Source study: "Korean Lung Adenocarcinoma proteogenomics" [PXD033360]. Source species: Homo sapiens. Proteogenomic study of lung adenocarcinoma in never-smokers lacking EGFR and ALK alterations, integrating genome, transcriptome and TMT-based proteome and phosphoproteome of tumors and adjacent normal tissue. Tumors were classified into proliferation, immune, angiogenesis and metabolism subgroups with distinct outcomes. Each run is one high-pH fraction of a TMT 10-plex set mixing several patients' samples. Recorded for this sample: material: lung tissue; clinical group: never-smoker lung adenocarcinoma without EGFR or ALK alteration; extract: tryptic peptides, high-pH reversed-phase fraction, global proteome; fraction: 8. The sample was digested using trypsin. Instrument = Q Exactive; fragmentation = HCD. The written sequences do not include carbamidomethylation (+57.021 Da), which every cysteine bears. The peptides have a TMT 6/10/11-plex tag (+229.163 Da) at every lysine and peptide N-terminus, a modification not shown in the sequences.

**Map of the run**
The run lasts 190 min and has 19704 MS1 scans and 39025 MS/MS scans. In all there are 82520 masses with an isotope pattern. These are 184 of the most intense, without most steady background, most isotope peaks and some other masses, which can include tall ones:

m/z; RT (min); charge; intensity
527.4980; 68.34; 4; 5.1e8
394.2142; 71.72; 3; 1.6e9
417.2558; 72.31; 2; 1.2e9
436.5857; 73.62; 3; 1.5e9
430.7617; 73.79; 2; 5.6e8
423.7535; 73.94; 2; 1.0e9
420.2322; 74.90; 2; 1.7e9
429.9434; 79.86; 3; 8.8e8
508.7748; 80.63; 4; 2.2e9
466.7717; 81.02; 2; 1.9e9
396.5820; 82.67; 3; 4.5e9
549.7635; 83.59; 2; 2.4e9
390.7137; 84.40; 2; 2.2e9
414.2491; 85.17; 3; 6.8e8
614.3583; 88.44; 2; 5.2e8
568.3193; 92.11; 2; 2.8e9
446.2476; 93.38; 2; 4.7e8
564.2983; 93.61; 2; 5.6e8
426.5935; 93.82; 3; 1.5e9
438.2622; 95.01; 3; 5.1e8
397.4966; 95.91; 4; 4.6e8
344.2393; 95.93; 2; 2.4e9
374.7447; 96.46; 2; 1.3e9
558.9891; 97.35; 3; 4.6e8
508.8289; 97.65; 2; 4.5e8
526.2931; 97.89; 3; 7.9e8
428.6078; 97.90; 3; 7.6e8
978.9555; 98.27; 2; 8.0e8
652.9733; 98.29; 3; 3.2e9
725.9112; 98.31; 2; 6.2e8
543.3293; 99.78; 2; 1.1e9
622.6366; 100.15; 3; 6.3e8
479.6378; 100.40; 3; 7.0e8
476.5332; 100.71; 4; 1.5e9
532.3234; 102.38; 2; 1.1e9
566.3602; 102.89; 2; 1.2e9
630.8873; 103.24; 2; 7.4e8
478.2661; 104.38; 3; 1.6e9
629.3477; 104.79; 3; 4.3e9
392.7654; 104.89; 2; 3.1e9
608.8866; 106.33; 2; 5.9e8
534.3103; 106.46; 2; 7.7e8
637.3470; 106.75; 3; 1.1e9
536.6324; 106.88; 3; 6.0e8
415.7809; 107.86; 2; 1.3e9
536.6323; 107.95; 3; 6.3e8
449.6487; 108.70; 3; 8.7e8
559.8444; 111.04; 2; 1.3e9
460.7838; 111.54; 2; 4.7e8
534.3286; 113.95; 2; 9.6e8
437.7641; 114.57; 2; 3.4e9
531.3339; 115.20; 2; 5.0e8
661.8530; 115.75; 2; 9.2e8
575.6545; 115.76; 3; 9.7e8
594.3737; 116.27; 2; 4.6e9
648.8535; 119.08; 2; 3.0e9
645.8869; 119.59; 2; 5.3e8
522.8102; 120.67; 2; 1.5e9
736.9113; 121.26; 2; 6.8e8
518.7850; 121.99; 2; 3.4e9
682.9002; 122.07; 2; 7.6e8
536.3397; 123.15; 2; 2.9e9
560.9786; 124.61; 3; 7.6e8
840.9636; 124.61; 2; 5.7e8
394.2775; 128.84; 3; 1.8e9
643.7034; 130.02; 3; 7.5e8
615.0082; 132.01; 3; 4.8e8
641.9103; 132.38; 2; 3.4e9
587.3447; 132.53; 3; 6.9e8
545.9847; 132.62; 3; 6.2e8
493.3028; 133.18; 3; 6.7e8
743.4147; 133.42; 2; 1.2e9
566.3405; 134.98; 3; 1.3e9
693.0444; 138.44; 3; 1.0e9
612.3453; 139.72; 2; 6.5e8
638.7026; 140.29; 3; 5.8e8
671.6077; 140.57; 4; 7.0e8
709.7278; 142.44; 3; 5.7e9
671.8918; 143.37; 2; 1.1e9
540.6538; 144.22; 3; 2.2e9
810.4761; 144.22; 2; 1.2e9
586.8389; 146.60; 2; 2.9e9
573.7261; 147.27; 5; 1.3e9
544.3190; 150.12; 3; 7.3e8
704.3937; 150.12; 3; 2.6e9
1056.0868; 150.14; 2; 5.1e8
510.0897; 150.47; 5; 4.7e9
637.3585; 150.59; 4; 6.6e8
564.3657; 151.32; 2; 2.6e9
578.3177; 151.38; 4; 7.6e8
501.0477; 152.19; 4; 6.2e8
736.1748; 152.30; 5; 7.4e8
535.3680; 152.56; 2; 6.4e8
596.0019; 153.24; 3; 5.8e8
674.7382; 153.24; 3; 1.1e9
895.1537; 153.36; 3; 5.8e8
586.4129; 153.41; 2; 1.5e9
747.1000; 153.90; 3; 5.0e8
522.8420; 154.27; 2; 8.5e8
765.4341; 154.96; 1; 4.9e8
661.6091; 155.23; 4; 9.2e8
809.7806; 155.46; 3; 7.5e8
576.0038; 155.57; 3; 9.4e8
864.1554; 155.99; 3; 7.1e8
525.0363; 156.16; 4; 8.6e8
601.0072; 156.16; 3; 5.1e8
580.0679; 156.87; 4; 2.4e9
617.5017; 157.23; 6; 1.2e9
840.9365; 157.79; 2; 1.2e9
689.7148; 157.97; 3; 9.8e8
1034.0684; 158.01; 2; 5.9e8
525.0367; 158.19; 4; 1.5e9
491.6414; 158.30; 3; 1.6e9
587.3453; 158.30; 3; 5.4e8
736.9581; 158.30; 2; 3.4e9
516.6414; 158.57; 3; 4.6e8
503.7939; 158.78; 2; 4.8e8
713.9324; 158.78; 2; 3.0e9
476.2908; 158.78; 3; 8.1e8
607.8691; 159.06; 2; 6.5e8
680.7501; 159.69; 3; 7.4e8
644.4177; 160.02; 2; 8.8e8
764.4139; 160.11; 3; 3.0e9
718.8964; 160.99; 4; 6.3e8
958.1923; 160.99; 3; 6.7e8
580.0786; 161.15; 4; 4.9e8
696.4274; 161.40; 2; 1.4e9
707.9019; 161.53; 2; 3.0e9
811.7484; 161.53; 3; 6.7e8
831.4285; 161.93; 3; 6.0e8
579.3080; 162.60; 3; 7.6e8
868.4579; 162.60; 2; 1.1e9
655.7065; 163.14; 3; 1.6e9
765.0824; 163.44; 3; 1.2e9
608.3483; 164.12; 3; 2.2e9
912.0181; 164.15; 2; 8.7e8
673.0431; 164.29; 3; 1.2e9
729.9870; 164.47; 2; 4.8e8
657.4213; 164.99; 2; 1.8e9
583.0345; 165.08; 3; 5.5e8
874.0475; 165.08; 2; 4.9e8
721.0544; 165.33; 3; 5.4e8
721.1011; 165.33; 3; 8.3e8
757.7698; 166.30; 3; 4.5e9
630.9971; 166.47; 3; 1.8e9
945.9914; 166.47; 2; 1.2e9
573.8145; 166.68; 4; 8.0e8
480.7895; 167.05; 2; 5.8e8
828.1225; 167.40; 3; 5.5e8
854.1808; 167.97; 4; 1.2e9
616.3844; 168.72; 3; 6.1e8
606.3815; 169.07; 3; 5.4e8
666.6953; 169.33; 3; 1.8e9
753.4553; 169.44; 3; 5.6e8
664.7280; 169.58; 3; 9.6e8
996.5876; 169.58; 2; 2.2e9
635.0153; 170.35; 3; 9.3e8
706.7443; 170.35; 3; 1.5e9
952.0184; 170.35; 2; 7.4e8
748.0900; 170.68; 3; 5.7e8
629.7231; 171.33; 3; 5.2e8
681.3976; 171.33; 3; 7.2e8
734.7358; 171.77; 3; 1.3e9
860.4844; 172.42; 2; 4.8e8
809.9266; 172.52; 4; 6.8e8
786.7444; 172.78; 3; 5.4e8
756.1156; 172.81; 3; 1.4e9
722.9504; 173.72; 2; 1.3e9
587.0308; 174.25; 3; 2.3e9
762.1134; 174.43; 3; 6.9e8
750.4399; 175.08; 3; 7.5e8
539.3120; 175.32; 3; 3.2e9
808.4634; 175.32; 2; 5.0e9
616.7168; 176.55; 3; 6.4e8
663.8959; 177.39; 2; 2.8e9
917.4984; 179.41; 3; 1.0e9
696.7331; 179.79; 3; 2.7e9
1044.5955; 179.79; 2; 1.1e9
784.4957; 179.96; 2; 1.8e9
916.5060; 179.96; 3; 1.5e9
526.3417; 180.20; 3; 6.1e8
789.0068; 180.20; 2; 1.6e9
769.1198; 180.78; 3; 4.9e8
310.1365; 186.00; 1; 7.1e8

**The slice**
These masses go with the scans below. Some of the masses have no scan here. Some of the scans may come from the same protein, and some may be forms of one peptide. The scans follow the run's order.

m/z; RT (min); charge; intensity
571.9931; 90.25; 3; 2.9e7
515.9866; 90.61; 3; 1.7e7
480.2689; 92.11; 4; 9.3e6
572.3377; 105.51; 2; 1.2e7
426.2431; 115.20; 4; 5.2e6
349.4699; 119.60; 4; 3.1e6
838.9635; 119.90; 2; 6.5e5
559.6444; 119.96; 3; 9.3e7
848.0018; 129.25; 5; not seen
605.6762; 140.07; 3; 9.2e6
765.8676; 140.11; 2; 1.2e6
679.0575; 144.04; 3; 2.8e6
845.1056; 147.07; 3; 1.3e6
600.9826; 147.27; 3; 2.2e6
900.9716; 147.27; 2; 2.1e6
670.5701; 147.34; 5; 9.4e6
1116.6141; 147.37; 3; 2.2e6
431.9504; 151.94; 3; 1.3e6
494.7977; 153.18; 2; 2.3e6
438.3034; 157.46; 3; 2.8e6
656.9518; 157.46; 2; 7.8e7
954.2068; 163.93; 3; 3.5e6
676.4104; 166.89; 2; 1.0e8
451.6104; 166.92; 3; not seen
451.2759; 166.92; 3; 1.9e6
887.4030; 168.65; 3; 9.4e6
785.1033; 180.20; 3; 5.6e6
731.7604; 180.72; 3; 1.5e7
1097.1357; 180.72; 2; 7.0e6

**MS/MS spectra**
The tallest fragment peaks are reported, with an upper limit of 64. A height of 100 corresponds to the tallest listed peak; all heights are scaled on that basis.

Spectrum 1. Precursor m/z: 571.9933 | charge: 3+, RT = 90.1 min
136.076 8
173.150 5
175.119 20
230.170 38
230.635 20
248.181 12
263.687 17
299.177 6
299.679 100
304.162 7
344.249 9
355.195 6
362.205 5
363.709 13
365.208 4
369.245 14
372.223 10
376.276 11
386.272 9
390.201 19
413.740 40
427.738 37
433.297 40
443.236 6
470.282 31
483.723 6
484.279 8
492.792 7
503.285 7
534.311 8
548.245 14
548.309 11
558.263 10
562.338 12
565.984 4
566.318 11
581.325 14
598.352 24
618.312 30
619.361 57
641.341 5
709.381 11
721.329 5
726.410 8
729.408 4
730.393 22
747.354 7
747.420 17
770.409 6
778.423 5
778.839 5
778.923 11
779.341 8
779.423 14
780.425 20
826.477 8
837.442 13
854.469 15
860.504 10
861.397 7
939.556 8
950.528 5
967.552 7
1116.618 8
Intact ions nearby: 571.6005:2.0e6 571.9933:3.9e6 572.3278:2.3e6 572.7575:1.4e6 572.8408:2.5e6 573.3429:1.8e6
Call: RPDQQLQGEGK
Reliability: 0.99
Source protein: SERPINE1 mRNA-binding protein 1 (SERBP1, Q8NC51)
Explained peaks: 299.679 = b3^2; 619.361 = y4; 433.297 = y2; 230.170 = intact tag; 427.738 = b5^2; 598.352 = b3; 730.393 = y5-NH3; 747.420 = y5; 854.469 = b5; 581.325 = b3-NH3; 363.709 = b4^2; 837.442 = b5-NH3; 562.338 = y3; 376.276 = y1; 566.318 = p-NH3^3; 548.309 = b7^2; 709.381 = b4-NH3; 860.504 = y6; 386.272 = b1; 826.477 = a5; 939.556 = a6; 484.279 = b6^2; 1116.618 = y8; 726.410 = b4; 967.552 = b6; 355.195 = b4-NH3^2; 641.341 = b9^2; 950.528 = b6-NH3; 365.208 = y5-H2O^2; 729.408 = y5-H2O

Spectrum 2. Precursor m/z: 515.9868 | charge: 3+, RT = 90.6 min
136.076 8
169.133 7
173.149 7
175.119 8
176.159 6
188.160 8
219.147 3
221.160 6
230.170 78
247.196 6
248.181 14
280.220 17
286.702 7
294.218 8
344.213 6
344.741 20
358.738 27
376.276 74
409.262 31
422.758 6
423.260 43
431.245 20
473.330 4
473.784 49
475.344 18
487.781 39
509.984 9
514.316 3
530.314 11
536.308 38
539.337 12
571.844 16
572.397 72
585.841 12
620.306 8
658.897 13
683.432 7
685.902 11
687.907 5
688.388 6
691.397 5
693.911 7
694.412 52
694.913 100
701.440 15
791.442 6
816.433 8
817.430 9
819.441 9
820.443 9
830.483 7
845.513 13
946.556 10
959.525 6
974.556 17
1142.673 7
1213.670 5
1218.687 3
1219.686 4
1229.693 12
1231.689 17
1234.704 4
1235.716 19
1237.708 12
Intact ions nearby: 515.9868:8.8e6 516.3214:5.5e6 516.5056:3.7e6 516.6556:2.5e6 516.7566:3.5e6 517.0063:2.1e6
Call: KEEEPVK
Reliability: 0.99
Source protein: Heterogeneous nuclear ribonucleoprotein D0 (HNRNPD, Q14103) (or a close relative)
Explained peaks: 230.170 = intact tag; 376.276 = y1; 572.397 = y3; 423.260 = b3^2; 487.781 = b4^2; 536.308 = b5^2; 358.738 = b2^2; 475.344 = y2; 974.556 = b4; 701.440 = y4; 845.513 = b3; 585.841 = b6^2; 946.556 = a4; 509.984 = p-H2O^3; 294.218 = b1^2; 830.483 = y5; 286.702 = y3^2; 683.432 = y4-H2O; 959.525 = y6

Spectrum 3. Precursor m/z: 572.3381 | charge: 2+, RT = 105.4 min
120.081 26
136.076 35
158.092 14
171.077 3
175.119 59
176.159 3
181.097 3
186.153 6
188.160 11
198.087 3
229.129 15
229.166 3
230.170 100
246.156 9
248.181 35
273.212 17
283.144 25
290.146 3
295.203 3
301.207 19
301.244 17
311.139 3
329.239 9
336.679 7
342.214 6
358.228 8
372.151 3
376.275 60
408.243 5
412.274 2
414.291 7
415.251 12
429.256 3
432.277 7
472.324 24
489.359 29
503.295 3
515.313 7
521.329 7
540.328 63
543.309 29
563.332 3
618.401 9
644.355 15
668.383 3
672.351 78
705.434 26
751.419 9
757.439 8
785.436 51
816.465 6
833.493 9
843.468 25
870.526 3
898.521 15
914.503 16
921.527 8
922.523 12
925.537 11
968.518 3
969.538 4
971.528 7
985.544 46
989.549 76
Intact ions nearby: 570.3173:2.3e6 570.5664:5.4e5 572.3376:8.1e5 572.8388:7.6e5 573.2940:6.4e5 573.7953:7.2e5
Call: AGGQELLAR
Reliability: 0.99
Source protein: Protein transport protein Sec31A (SEC31A, O94979)
Explained peaks: 230.170 = intact tag; 672.351 = b5; 175.119 = y1; 785.436 = b6; 543.309 = b4; 843.468 = y8; 472.324 = y4; 301.207 = b1; 273.212 = a1; 898.521 = b7; 644.355 = a5; 229.129 = y2-NH3; 158.092 = y1-NH3; 415.251 = b3; 246.156 = y2; 358.228 = b2; 757.439 = a6; 515.313 = a4; 342.214 = y3-NH3; 870.526 = a7; 372.151 = GGQE internal; 563.332 = p-H2O^2

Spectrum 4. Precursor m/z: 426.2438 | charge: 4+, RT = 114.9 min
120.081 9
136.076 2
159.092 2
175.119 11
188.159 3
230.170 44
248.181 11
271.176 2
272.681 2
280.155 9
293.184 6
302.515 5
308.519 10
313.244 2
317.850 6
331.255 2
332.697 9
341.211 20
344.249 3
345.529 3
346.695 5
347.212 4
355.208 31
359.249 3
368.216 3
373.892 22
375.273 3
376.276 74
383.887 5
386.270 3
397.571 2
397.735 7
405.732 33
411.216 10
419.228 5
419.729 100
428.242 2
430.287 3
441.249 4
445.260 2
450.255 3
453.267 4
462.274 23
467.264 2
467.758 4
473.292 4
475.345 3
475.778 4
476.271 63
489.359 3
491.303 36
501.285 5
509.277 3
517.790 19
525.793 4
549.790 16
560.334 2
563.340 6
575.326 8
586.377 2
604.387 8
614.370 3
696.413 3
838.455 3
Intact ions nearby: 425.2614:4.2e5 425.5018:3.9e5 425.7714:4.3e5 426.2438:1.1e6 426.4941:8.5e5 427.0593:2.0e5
Call: RWHELM[Oxidation]LDK
Reliability: 0.99
Source protein: Acid ceramidase (ASAH1, Q13510)
Explained peaks: 419.729 = b4^2; 376.276 = y1; 476.271 = b5^2; 230.170 = intact tag; 491.303 = y2; 355.208 = b3^2; 549.790 = b6^2; 411.216 = b4-NH3^2; 280.155 = b4^3; 604.387 = y3; 317.850 = b5^3; 346.695 = b3-NH3^2; 467.758 = b5-NH3^2; 473.292 = y2-H2O; 838.455 = b4; 359.249 = y1-NH3; 386.270 = b1; 586.377 = y3-H2O; 467.264 = b5-H2O^2; 159.092 = Imm-W

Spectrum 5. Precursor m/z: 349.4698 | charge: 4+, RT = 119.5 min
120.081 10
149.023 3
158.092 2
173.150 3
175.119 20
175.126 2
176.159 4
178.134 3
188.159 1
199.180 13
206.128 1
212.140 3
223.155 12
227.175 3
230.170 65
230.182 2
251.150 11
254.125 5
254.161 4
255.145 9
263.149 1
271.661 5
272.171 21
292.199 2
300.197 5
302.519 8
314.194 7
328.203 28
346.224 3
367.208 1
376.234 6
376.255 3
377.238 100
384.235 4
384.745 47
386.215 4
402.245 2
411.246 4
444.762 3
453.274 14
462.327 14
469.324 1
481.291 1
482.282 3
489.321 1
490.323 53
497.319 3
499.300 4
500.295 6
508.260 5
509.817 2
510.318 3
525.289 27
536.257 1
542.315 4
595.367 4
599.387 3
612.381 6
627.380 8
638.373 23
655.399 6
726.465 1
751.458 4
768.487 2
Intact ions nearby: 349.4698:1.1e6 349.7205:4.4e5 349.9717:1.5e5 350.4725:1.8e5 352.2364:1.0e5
Call: FLHLLNRPR
Reliability: 0.99
Source protein: von Willebrand factor A domain-containing protein 8 (VWA8, A3KMH1)
Explained peaks: 377.238 = b1; 230.170 = intact tag; 490.323 = b2; 384.745 = y6^2; 328.203 = y5^2; 525.289 = y4-NH3; 638.373 = y5-NH3; 272.171 = y2; 175.119 = y1; 462.327 = a2; 453.274 = y7^2; 199.180 = LL-CO internal; 223.155 = LH-CO internal; 251.150 = LH internal; 120.081 = Imm-F; 255.145 = y2-NH3; 302.519 = y7^3; 627.380 = b3; 314.194 = b3^2; 655.399 = y5; 376.234 = y6-NH3^2; 271.661 = y4^2; 384.235 = LNR internal; 411.246 = y3-NH3; 751.458 = y6-NH3; 542.315 = y4; 254.161 = y2-H2O; 497.319 = LLNR internal; 444.762 = y7-NH3^2; 599.387 = a3; 227.175 = LL internal; 768.487 = y6; 509.817 = y8^2; 158.092 = y1-NH3; 481.291 = LNRP internal; 263.149 = y4-NH3^2; 206.128 = y3-NH3^2

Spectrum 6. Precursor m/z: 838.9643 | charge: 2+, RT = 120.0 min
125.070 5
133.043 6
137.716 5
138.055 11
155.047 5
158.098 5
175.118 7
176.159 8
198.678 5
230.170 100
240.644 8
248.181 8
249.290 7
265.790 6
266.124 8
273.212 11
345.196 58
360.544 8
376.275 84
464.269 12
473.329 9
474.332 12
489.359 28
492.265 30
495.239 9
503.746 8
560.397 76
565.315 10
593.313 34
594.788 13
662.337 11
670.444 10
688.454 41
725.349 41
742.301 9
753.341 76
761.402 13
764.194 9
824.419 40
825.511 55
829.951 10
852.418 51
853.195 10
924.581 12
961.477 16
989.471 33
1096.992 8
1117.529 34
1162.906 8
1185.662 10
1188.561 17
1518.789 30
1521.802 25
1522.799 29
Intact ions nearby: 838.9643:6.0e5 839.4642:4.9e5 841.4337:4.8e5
Call: DFTCVHQALK
Reliability: 0.99
Source protein: Plasma protease C1 inhibitor (SERPING1, P05155)
Explained peaks: 230.170 = intact tag; 376.275 = y1; 560.397 = y3; 753.341 = b4; 345.196 = b1; 825.511 = y5; 852.418 = b5; 688.454 = y4; 725.349 = a4; 824.419 = a5; 1117.529 = b7; 593.313 = b3; 989.471 = b6; 492.265 = b2; 489.359 = y2; 1188.561 = b8; 961.477 = a6; 594.788 = b8^2; 924.581 = y6; 464.269 = a2; 670.444 = y4-H2O; 1185.662 = y8; 829.951 = p-H2O^2; 565.315 = a3; 495.239 = b6^2; 266.124 = HQ internal; 133.043 = Imm-C(cam)

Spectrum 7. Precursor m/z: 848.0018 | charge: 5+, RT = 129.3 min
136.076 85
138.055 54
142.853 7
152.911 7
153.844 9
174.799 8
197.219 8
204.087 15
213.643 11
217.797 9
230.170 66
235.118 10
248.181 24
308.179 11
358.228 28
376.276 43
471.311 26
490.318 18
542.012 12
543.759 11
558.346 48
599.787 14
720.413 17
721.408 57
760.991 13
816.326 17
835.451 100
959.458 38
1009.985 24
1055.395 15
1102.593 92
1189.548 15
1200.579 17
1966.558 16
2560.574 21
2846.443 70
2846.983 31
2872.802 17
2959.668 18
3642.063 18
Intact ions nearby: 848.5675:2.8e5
Call: QISYNYSDLDQSNVTEETPEGEEHHPVADTENK at M+2
Reliability: 0.85
Source protein: SERPINE1 mRNA-binding protein 1 (SERBP1, Q8NC51)
Explained peaks: 835.451 = b5; 1102.593 = y8; 136.076 = Imm-Y; 230.170 = intact tag; 721.408 = b4; 558.346 = b3; 376.276 = y1; 959.458 = y15^2; 358.228 = b1; 471.311 = b2; 1009.985 = y16^2; 490.318 = y2; 720.413 = y4; 1200.579 = b8; 1189.548 = y19^2; 235.118 = HP internal

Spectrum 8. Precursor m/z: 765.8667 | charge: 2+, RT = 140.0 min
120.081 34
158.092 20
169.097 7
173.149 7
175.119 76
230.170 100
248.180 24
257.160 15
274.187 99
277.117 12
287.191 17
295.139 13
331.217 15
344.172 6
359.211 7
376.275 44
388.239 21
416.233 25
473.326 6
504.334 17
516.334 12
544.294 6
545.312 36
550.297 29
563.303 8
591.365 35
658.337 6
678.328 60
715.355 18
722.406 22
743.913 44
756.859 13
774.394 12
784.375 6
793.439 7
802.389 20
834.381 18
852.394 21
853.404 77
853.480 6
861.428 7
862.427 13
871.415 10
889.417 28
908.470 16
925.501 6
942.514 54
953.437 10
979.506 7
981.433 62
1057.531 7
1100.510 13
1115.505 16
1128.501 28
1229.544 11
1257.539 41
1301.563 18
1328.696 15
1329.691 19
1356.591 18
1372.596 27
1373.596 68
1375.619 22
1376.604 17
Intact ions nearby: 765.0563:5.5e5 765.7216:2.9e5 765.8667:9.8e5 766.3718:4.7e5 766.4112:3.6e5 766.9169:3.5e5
Call: GEFDSSEFEVR
Reliability: 0.99
Source protein: Sorting nexin-7 (SNX7, Q9UNH6)
Explained peaks: 230.170 = intact tag; 274.187 = y2; 853.404 = y7; 175.119 = y1; 981.433 = b7; 678.328 = b4; 1257.539 = b9; 120.081 = Imm-F; 550.297 = y4; 1128.501 = b8; 416.233 = b2; 388.239 = a2; 852.394 = b6; 158.092 = y1-NH3; 834.381 = b6-H2O; 287.191 = b1; 1115.505 = y9; 257.160 = y2-NH3; 756.859 = p-H2O^2; 1100.510 = a8; 277.117 = EF internal; 1229.544 = a9; 953.437 = a7; 563.303 = b3

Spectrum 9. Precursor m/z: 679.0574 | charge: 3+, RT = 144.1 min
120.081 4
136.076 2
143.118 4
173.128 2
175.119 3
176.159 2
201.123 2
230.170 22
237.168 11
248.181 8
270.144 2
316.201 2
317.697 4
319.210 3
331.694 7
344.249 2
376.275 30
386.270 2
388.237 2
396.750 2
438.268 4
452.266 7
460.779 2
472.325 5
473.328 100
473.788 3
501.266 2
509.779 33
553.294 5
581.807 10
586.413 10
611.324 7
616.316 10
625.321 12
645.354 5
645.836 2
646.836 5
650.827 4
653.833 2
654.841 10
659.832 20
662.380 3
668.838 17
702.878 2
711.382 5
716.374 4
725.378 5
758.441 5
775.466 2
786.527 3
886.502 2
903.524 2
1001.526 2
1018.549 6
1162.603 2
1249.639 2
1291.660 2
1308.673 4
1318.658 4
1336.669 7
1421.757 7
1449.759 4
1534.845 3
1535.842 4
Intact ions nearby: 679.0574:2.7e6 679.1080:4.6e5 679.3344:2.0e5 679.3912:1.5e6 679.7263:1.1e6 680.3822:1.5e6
Call: RFELQDSGSSLLPK
Reliability: 0.99
Source protein: von Willebrand factor A domain-containing protein 8 (VWA8, A3KMH1)
Explained peaks: 473.328 = y2; 509.779 = b6^2; 376.275 = y1; 230.170 = intact tag; 659.832 = b10-H2O^2; 668.838 = b10^2; 625.321 = b9^2; 237.168 = y2^2; 616.316 = b9-H2O^2; 586.413 = y3; 581.807 = b8^2; 331.694 = b3^2; 452.266 = b5^2; 1336.669 = b10; 1421.757 = a11; 1018.549 = b6; 725.378 = b11^2; 758.441 = b4-NH3; 553.294 = b7^2; 645.354 = b3-NH3; 716.374 = b11-H2O^2; 1318.658 = b10-H2O; 1449.759 = b11; 1308.673 = a10; 120.081 = Imm-F; 662.380 = b3; 786.527 = y5; 775.466 = b4; 1001.526 = b6-NH3; 173.128 = SL-CO internal; 903.524 = b5; 501.266 = b6-NH3^2; 1249.639 = b9; 201.123 = SL internal; 886.502 = b5-NH3; 388.237 = b4^2; 1162.603 = b8; 386.270 = b1

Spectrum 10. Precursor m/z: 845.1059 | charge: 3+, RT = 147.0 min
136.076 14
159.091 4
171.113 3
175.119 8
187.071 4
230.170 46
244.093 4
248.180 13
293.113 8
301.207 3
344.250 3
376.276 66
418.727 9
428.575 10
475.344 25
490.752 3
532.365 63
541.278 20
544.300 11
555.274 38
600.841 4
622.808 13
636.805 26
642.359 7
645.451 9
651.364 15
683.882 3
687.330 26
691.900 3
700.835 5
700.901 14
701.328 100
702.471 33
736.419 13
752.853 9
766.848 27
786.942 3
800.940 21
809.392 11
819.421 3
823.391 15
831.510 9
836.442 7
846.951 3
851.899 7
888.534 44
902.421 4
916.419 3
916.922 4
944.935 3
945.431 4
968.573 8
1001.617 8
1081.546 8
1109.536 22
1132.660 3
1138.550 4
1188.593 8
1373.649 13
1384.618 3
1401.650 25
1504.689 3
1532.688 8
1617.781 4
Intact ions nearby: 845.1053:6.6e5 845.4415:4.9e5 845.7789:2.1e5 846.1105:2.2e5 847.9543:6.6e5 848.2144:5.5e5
Call: RTGYESGEYEMLGEGLGVK
Reliability: 0.99
Source protein: Dynactin subunit 2 (DCTN2, Q13561)
Explained peaks: 701.328 = b10^2; 376.276 = y1; 532.365 = y3; 230.170 = intact tag; 888.534 = y7; 555.274 = b8^2; 702.471 = y5; 766.848 = b11^2; 636.805 = b9^2; 475.344 = y2; 1401.650 = b10; 1109.536 = b8; 823.391 = b12^2; 136.076 = Imm-Y; 1373.649 = a10; 645.451 = y4; 831.510 = y6; 418.727 = b5^2; 1001.617 = y8; 1532.688 = b11; 1081.546 = a8; 293.113 = YE internal; 836.442 = b5; 851.899 = b13^2; 945.431 = b15^2 iso1; 916.922 = b14^2 iso1; 187.071 = GE internal; 244.093 = GEG internal; 1504.689 = a11; 490.752 = b7^2; 1384.618 = b10-NH3; 1132.660 = y9; 944.935 = b15^2; 171.113 = LG internal; 916.419 = b14^2; 819.421 = b5-NH3

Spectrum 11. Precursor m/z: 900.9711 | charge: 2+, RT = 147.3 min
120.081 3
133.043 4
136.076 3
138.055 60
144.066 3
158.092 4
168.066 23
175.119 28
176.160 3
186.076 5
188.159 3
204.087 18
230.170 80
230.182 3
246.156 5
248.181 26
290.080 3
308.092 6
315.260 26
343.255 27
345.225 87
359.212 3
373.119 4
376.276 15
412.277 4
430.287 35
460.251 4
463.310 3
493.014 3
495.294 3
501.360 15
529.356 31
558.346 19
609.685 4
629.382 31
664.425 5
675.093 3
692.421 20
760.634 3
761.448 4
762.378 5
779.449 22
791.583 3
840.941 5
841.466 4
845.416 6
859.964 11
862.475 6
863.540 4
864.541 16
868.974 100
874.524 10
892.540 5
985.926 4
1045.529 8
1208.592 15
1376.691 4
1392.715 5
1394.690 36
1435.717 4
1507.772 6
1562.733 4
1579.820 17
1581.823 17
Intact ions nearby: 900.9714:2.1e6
Call: ISVYSIM[Oxidation]GGSTDGLR
Reliability: 0.99
Source protein: Protein transport protein Sec31A (SEC31A, O94979)
Explained peaks: 868.974 = p-CH4SO^2; 345.225 = y3; 230.170 = intact tag; 1394.690 = y14-CH4SO; 430.287 = b2; 529.356 = b3; 175.119 = y1; 343.255 = b1; 315.260 = a1; 779.449 = b5; 692.421 = b4; 864.541 = a6; 1208.592 = y12-CH4SO; 501.360 = a3; 874.524 = b6-H2O; 1045.529 = y11-CH4SO; 845.416 = y9-CH4SO; 762.378 = y8; 1392.715 = b12-CH4SO; 892.540 = b6; 664.425 = a4; 761.448 = b5-H2O; 412.277 = b2-H2O; 460.251 = y4; 158.092 = y1-NH3; 136.076 = Imm-Y

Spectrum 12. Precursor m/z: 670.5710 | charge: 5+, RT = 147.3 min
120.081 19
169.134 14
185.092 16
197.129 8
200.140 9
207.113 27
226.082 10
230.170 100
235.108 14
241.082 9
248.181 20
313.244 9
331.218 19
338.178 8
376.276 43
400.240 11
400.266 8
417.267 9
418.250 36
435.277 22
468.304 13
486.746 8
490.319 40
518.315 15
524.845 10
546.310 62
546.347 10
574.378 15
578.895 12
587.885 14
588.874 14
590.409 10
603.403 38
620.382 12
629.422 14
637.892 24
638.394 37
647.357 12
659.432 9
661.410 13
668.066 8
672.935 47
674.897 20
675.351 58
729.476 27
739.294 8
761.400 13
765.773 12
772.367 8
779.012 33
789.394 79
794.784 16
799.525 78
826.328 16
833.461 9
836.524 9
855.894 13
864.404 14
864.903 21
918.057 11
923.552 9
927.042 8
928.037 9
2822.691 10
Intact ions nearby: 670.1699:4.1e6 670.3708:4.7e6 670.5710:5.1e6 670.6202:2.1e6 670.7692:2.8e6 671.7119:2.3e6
Call: TSQENISFETM[Oxidation]YDVLSTKPVLNK at M+1
Reliability: 0.90
Source protein: Acid ceramidase (ASAH1, Q13510)
Explained peaks: 230.170 = intact tag; 789.394 = b5; 799.525 = y5; 546.310 = b3; 675.351 = b4; 672.935 = y8^2; 376.276 = y1; 490.319 = y2; 603.403 = y3; 418.250 = b2; 779.012 = y10^2; 729.476 = y9^2; 207.113 = SF-CO internal; 120.081 = Imm-F; 331.218 = b1; 518.315 = a3; 629.422 = y7^2; 235.108 = SF internal; 169.134 = PV-CO internal; 761.400 = a5; 647.357 = a4; 578.895 = y6^2; 400.240 = b2-H2O; 918.057 = y12^2; 546.347 = STK internal; 659.432 = LSTK internal; 836.524 = y11^2; 197.129 = PV internal; 400.266 = y5^2; 772.367 = b5-NH3

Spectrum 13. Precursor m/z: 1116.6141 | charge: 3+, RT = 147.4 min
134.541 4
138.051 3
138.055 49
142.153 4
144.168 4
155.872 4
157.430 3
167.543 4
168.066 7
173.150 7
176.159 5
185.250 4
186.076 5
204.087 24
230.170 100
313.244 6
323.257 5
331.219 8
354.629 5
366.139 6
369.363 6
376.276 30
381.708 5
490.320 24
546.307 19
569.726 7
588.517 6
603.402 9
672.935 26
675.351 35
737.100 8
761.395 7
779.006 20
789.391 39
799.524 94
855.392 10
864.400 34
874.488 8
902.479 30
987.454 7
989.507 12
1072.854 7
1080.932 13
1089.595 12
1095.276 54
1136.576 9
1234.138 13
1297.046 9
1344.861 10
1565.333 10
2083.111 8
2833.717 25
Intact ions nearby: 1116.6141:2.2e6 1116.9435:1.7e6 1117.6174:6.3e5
Call: TSQENISFETM[Oxidation]YDVLSTKPVLNK
Reliability: 0.90
Source protein: Acid ceramidase (ASAH1, Q13510)
Explained peaks: 230.170 = intact tag; 799.524 = y5; 1095.276 = p-CH4SO^3; 789.391 = b5; 675.351 = b4; 376.276 = y1; 902.479 = b6; 672.935 = y8^2; 490.320 = y2; 779.006 = y10^2; 546.307 = b3; 989.507 = b7; 1344.861 = y8; 603.402 = y3; 1136.576 = b8; 874.488 = a6; 331.219 = b1; 761.395 = a5

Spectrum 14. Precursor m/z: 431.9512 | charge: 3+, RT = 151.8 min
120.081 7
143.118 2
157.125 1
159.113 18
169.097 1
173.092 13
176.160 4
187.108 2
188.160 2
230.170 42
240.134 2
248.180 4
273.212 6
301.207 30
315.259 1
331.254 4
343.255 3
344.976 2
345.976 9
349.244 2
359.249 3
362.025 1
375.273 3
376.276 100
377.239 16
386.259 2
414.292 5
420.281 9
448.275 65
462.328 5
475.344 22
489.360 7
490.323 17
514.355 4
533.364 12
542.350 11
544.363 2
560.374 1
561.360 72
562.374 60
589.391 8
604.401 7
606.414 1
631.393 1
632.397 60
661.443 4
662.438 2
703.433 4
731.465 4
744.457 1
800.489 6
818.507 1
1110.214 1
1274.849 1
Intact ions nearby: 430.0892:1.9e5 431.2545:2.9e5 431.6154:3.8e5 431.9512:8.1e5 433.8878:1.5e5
Call: AFLAVSVK at M+1
Reliability: 0.99
Source protein: Bcl-2-like protein 15 (BCL2L15, Q5TBC7)
Explained peaks: 376.276 = y1; 561.360 = b3; 448.275 = b2; 562.374 = y3; 632.397 = b4; 230.170 = intact tag; 301.207 = b1; 475.344 = y2; 159.113 = VS-CO internal; 533.364 = a3; 420.281 = a2; 120.081 = Imm-F; 604.401 = a4; 273.212 = a1; 800.489 = b6-H2O; 731.465 = b5; 661.443 = y4; 359.249 = y1-NH3; 187.108 = VS internal; 544.363 = y3-H2O; 169.097 = VS-H2O internal

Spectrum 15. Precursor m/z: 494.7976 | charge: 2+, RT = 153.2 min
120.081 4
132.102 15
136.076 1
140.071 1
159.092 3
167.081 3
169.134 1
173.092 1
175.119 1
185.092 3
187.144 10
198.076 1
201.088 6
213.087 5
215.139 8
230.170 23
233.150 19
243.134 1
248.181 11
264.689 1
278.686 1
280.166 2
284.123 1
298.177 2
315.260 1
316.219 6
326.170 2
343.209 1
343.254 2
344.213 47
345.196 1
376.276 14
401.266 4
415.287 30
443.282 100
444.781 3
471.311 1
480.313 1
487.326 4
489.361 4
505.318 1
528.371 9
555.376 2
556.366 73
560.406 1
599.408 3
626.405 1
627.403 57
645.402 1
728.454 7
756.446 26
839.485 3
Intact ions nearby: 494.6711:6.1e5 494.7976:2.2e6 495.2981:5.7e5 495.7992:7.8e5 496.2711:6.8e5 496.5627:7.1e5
Call: NVIAETI
Reliability: 0.98
Source protein: Bcl-2-like protein 15 (BCL2L15, Q5TBC7)
Explained peaks: 443.282 = b2; 556.366 = b3; 627.403 = b4; 344.213 = b1; 415.287 = a2; 756.446 = b5; 230.170 = intact tag; 233.150 = y2; 132.102 = y1; 528.371 = a3; 215.139 = y2-H2O; 728.454 = a5; 316.219 = a1; 201.088 = AE internal; 839.485 = b6-H2O; 599.408 = a4; 173.092 = AE-CO internal

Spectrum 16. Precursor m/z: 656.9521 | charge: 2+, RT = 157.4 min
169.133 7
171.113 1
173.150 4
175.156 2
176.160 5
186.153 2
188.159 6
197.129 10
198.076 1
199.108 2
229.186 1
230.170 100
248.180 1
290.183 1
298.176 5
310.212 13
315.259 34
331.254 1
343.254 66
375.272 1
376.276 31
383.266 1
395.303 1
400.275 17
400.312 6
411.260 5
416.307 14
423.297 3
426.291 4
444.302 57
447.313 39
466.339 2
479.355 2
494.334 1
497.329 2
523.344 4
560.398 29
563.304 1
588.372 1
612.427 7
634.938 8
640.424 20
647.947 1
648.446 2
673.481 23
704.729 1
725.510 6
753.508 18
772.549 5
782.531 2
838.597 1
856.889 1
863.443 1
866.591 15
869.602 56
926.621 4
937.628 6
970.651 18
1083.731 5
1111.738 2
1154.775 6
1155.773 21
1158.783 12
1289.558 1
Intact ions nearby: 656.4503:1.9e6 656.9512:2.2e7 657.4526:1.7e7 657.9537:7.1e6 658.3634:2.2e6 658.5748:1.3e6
Call: LTPVLLAK
Reliability: 0.99
Source protein: Dynactin subunit 2 (DCTN2, Q13561)
Explained peaks: 230.170 = intact tag; 343.254 = b1; 444.302 = b2; 869.602 = y6; 447.313 = y2; 315.259 = a1; 376.276 = y1; 560.398 = y3; 673.481 = y4; 640.424 = b4; 753.508 = b5; 970.651 = y7; 866.591 = b6; 416.307 = a2; 310.212 = PVL internal; 197.129 = PV internal; 169.133 = PV-CO internal; 612.427 = a4; 937.628 = b7; 725.510 = a5; 411.260 = TPVL internal; 772.549 = y5; 298.176 = TPV internal; 523.344 = b3-H2O; 426.291 = b2-H2O; 423.297 = PVLL internal; 199.108 = TP internal; 648.446 = p-H2O^2 iso1; 171.113 = TP-CO internal; 647.947 = p-H2O^2; 494.334 = PVLLA internal; 838.597 = a6

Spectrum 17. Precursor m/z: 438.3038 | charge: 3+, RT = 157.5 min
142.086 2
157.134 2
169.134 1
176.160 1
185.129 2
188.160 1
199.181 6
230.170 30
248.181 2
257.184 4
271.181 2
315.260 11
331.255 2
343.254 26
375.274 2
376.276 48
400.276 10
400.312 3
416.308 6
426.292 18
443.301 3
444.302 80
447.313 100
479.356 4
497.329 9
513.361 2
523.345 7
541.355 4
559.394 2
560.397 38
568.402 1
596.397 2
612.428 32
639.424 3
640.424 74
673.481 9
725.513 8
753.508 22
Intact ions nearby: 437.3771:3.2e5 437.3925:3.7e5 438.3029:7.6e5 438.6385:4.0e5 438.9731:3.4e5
Same neutral mass as scan 16, in a different charge state and at about the same time. The peaks in common include that scan's b1, b2, b4, b5, y1, y2, y3 and y4.
Call: LTPVLLAK
Reliability: 0.99
Source protein: Dynactin subunit 2 (DCTN2, Q13561)
Explained peaks: 447.313 = y2; 444.302 = b2; 640.424 = b4; 376.276 = y1; 560.397 = y3; 612.428 = a4; 230.170 = intact tag; 343.254 = b1; 753.508 = b5; 426.292 = b2-H2O; 315.260 = a1; 673.481 = y4; 725.513 = a5; 523.345 = b3-H2O; 416.308 = a2; 541.355 = b3; 157.134 = LA-CO internal; 513.361 = a3; 185.129 = LA internal

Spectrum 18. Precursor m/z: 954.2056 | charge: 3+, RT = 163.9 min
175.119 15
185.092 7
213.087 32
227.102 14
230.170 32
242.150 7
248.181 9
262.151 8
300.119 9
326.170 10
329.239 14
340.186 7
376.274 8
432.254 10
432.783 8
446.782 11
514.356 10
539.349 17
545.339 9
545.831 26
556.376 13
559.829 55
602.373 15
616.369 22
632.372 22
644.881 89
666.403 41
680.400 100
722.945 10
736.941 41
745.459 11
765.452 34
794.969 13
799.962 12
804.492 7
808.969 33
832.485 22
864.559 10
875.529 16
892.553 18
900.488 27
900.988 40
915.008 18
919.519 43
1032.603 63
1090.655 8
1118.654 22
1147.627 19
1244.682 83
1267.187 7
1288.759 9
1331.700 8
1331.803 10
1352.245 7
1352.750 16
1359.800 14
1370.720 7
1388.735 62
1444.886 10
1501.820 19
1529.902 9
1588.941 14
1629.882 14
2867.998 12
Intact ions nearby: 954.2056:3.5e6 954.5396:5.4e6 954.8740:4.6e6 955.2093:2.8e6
Call: VARPPAAPELGALGSPDLSSLSLAVSR
Reliability: 0.99
Source protein: Transcription factor RelB (RELB, Q01201)
Explained peaks: 680.400 = b12^2; 644.881 = b11^2; 1244.682 = y12; 1032.603 = y10; 1388.735 = y14; 559.829 = b9^2; 919.519 = y9; 736.941 = b13^2; 765.452 = b14^2; 808.969 = b15^2; 230.170 = intact tag; 213.087 = PD internal; 1118.654 = b9; 832.485 = y8; 632.372 = y6; 616.369 = b10^2; 1501.820 = y15; 1147.627 = y11; 915.008 = b17^2; 892.553 = b7; 539.349 = b3-NH3; 875.529 = b7-NH3; 175.119 = y1; 1629.882 = y17; 1359.800 = b12; 227.102 = PE internal; 329.239 = b1; 556.376 = b3; 799.962 = b15-H2O^2; 745.459 = y7; 446.782 = b7^2; 864.559 = a7; 1331.803 = a12; 326.170 = PDL internal; 432.254 = y4; 1529.902 = b14; 300.119 = SPD internal; 1288.759 = b11; 545.339 = y5; 1090.655 = a9; 262.151 = y2; 242.150 = LGA internal; 804.492 = b6-NH3; 185.092 = SP internal; 340.186 = PEL internal; 1370.720 = y14-H2O

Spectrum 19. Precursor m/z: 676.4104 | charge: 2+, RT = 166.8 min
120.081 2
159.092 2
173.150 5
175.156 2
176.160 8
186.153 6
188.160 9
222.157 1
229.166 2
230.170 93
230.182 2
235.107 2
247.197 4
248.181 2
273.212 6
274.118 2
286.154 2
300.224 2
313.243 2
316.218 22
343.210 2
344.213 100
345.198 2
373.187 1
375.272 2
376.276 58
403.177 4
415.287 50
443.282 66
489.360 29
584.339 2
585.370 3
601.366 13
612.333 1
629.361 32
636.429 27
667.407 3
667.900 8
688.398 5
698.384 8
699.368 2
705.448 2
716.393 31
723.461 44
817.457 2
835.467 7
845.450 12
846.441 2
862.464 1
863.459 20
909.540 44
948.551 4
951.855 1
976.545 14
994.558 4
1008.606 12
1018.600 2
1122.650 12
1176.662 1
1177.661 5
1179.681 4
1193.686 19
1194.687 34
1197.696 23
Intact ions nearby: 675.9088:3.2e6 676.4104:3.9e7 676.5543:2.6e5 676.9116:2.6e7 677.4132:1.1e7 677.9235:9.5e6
Call: NVWSFLK
Reliability: 0.99
Source protein: Protein transport protein Sec31A (SEC31A, O94979)
Explained peaks: 344.213 = b1; 230.170 = intact tag; 443.282 = b2; 376.276 = y1; 415.287 = a2; 723.461 = y4; 909.540 = y5; 629.361 = b3; 716.393 = b4; 489.360 = y2; 636.429 = y3; 316.218 = a1; 863.459 = b5; 976.545 = b6; 601.366 = a3; 1008.606 = y6; 845.450 = b5-H2O; 667.900 = p-NH3^2; 698.384 = b4-H2O; 835.467 = a5; 688.398 = a4; 948.551 = a6; 667.407 = p-H2O^2; 159.092 = Imm-W; 705.448 = y4-H2O; 846.441 = b5-NH3; 286.154 = VW internal; 274.118 = WS internal; 235.107 = SF internal; 699.368 = b4-NH3; 120.081 = Imm-F; 373.187 = VWS internal; 612.333 = b3-NH3

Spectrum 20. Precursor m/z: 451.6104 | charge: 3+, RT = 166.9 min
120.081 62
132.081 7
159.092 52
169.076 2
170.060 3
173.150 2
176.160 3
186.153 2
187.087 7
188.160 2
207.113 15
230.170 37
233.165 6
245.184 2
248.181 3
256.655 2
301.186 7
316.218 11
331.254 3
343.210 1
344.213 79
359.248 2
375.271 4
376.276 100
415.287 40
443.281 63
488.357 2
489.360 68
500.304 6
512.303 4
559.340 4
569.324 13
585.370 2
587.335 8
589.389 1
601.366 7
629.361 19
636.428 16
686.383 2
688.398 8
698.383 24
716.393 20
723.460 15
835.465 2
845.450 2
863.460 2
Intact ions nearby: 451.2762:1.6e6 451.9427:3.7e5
Call: NVWSFLK at M+1
Reliability: 0.99
Source protein: Protein transport protein Sec31A (SEC31A, O94979)
Explained peaks: 376.276 = y1; 344.213 = b1; 489.360 = y2; 443.281 = b2; 120.081 = Imm-F; 159.092 = Imm-W; 415.287 = a2; 230.170 = intact tag; 698.383 = b4-H2O; 716.393 = b4; 629.361 = b3; 636.428 = y3; 723.460 = y4; 316.218 = a1; 688.398 = a4; 601.366 = a3; 835.465 = a5; 359.248 = y1-NH3; 863.460 = b5; 845.450 = b5-H2O; 245.184 = y2^2

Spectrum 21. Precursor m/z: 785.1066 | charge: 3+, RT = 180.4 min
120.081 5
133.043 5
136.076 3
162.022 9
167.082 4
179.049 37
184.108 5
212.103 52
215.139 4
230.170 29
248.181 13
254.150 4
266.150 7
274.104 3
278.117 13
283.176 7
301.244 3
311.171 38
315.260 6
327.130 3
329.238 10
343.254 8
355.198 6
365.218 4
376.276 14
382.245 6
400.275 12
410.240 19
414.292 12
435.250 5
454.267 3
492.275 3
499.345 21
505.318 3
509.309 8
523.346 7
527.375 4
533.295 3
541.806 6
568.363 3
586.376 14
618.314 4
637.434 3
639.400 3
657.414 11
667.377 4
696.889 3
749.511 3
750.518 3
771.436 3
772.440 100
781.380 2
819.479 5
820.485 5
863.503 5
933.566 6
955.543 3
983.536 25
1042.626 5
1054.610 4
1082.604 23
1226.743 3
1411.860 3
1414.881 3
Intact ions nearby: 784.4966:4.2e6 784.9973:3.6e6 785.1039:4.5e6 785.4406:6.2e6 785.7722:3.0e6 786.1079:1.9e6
Call: VAVSADPNVPNVVVTGLTLVC
Reliability: 0.99
Source protein: Rho GDP-dissociation inhibitor 1 (ARHGDIA, P52565)
Explained peaks: 772.440 = b6; 212.103 = PN internal; 311.171 = PNV internal; 179.049 = y1; 230.170 = intact tag; 983.536 = b8; 1082.604 = b9; 499.345 = b3; 410.240 = VPNV internal; 586.376 = b4; 278.117 = y2; 400.275 = b2; 657.414 = b5; 329.238 = b1; 509.309 = PNVVV internal; 184.108 = PN-CO internal; 133.043 = Imm-C(cam); 1054.610 = a9; 215.139 = LT internal; 955.543 = a8; 327.130 = DPN internal; 639.400 = b5-H2O; 301.244 = a1; 274.104 = SAD internal; 568.363 = b4-H2O

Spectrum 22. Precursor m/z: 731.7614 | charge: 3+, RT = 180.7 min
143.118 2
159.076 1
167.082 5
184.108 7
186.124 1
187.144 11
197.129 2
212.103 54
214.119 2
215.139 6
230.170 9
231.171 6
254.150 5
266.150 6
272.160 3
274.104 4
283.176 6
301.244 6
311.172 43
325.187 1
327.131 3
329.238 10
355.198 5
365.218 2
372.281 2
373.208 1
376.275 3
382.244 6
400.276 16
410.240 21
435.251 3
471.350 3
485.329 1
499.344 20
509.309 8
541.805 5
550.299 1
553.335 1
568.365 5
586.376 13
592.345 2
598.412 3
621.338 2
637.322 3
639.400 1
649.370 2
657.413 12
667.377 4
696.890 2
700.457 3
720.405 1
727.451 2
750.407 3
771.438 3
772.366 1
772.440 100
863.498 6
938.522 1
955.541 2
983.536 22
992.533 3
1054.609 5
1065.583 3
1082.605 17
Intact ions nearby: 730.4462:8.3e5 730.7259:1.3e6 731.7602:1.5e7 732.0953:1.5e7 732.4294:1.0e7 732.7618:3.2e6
Compared with scan 21, the neutral mass is about 160.04 Da lighter. Shared peaks include scan 21's b1, b2, b3, b4, b5, b6, b8 and b9.
Call: VAVSADPNVPNVVVTGLTLV
Reliability: 0.90
Source protein: Rho GDP-dissociation inhibitor 1 (ARHGDIA, P52565)
Explained peaks: 772.440 = b6; 212.103 = PN internal; 311.172 = PNV internal; 983.536 = b8; 410.240 = VPNV internal; 499.344 = b3; 1082.605 = b9; 400.276 = b2; 586.376 = b4; 657.413 = b5; 187.144 = LT-CO internal; 329.238 = b1; 230.170 = intact tag; 509.309 = PNVVV internal; 184.108 = PN-CO internal; 231.171 = y2; 215.139 = LT internal; 301.244 = a1; 568.365 = b4-H2O; 1054.609 = a9; 254.150 = TGL-H2O internal; 274.104 = SAD internal; 327.131 = DPN internal; 272.160 = TGL internal; 471.350 = a3; 1065.583 = b9-NH3; 955.541 = a8; 214.119 = NV internal; 197.129 = VP internal; 621.338 = PNVPNV internal; 372.281 = a2; 159.076 = SA internal; 186.124 = NV-CO internal; 639.400 = b5-H2O; 373.208 = TGLT internal

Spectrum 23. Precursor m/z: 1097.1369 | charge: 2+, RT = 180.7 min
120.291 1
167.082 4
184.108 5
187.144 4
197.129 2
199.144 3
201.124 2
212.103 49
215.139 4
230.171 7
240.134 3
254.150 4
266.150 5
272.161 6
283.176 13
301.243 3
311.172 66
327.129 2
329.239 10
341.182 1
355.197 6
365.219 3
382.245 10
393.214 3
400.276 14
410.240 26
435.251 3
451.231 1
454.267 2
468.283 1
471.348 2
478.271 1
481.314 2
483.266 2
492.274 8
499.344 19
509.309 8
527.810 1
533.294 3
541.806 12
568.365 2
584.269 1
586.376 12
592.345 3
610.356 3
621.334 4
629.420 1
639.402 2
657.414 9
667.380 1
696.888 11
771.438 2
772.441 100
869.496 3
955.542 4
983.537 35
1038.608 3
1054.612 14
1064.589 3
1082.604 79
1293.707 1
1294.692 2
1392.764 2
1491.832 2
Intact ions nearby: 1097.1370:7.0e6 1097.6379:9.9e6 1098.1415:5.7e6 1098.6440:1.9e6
Same neutral mass as scan 22, at another charge and at about the same time. The peaks in common include scan 22's b1, b2, b3, b4, b5, b6, b8 and b9.
Call: VAVSADPNVPNVVVTGLTLV
Reliability: 0.99
Source protein: Rho GDP-dissociation inhibitor 1 (ARHGDIA, P52565)
Explained peaks: 772.441 = b6; 1082.604 = b9; 311.172 = PNV internal; 212.103 = PN internal; 983.537 = b8; 410.240 = VPNV internal; 499.344 = b3; 1054.612 = a9; 400.276 = b2; 586.376 = b4; 329.239 = b1; 657.414 = b5; 509.309 = PNVVV internal; 230.171 = intact tag; 272.161 = TGL internal; 184.108 = PN-CO internal; 621.334 = PNVPNV internal; 254.150 = TGL-H2O internal; 187.144 = LT-CO internal; 955.542 = a8; 215.139 = LT internal; 301.243 = a1; 869.496 = b7; 610.356 = PNVVVT internal; 1064.589 = b9-H2O; 199.144 = VV internal; 639.402 = b5-H2O; 568.365 = b4-H2O; 1392.764 = b12; 1491.832 = b13; 197.129 = VP internal; 471.348 = a3; 327.129 = DPN internal; 201.124 = VT internal; 629.420 = a5; 1293.707 = b11

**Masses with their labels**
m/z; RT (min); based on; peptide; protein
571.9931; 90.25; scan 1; RPDQQLQGEGK; SERBP1
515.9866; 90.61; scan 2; KEEEPVK; HNRNPD (or a close relative)
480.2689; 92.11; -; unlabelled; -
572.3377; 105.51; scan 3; AGGQELLAR; SEC31A
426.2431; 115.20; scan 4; RWHELM[Oxidation]LDK; ASAH1
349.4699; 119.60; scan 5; FLHLLNRPR; VWA8
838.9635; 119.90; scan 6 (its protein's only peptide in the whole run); DFTCVHQALK; SERPING1 (rests on one peptide)
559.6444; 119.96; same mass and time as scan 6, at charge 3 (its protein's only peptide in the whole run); DFTCVHQALK; SERPING1 (rests on one peptide)
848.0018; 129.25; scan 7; QISYNYSDLDQSNVTEETPEGEEHHPVADTENK at M+2; SERBP1
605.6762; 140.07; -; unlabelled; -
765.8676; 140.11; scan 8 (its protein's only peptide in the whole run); GEFDSSEFEVR; SNX7 (rests on one peptide)
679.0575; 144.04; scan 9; RFELQDSGSSLLPK; VWA8
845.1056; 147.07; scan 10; RTGYESGEYEMLGEGLGVK; DCTN2
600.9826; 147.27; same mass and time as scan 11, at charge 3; ISVYSIM[Oxidation]GGSTDGLR; SEC31A
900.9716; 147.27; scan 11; ISVYSIM[Oxidation]GGSTDGLR; SEC31A
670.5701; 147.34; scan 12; TSQENISFETM[Oxidation]YDVLSTKPVLNK at M+1; ASAH1
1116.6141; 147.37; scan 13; TSQENISFETM[Oxidation]YDVLSTKPVLNK; ASAH1
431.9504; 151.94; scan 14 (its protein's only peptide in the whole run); AFLAVSVK at M+1; BCL2L15 (rests on one peptide)
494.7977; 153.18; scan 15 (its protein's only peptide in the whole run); NVIAETI; BCL2L15 (rests on one peptide)
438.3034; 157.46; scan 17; LTPVLLAK; DCTN2
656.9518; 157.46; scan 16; LTPVLLAK; DCTN2
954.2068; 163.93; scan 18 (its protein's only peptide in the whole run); VARPPAAPELGALGSPDLSSLSLAVSR; RELB (rests on one peptide)
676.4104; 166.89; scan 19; NVWSFLK; SEC31A
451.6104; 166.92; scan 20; NVWSFLK at M+1; SEC31A
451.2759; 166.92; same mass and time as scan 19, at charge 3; NVWSFLK; SEC31A
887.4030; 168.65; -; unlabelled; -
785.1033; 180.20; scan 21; VAVSADPNVPNVVVTGLTLVC; ARHGDIA
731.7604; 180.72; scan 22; VAVSADPNVPNVVVTGLTLV; ARHGDIA
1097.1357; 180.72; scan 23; VAVSADPNVPNVVVTGLTLV; ARHGDIA

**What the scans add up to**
- Scans 1 and 7: 2 peptides of SERPINE1 mRNA-binding protein 1 (SERBP1, Q8NC51). These scans cover residues 112-122 and 241-273 of its 408 residues.
- Scans 3, 11, 19 and 20: 3 peptides of Protein transport protein Sec31A (SEC31A, O94979). These scans cover residues 328-342, 472-478 and 604-612 of its 1220 residues.
- Scans 4, 12 and 13: 2 peptides of Acid ceramidase (ASAH1, Q13510). These scans cover residues 61-69 and 344-366 of its 395 residues.
- Scans 5 and 9: 2 peptides of von Willebrand factor A domain-containing protein 8 (VWA8, A3KMH1). These scans cover residues 361-374 and 794-802 of its 1905 residues.
- Scans 10, 16 and 17: 2 peptides of Dynactin subunit 2 (DCTN2, Q13561). These scans cover residues 78-96 and 133-140 of its 401 residues.
- Scans 14 and 15: 2 peptides of Bcl-2-like protein 15 (BCL2L15, Q5TBC7). These scans cover residues 74-80 and 111-118 of its 163 residues.
- Scans 21, 22 and 23: 2 peptides of Rho GDP-dissociation inhibitor 1 (ARHGDIA, P52565). These scans cover residues 59-79 of its 204 residues.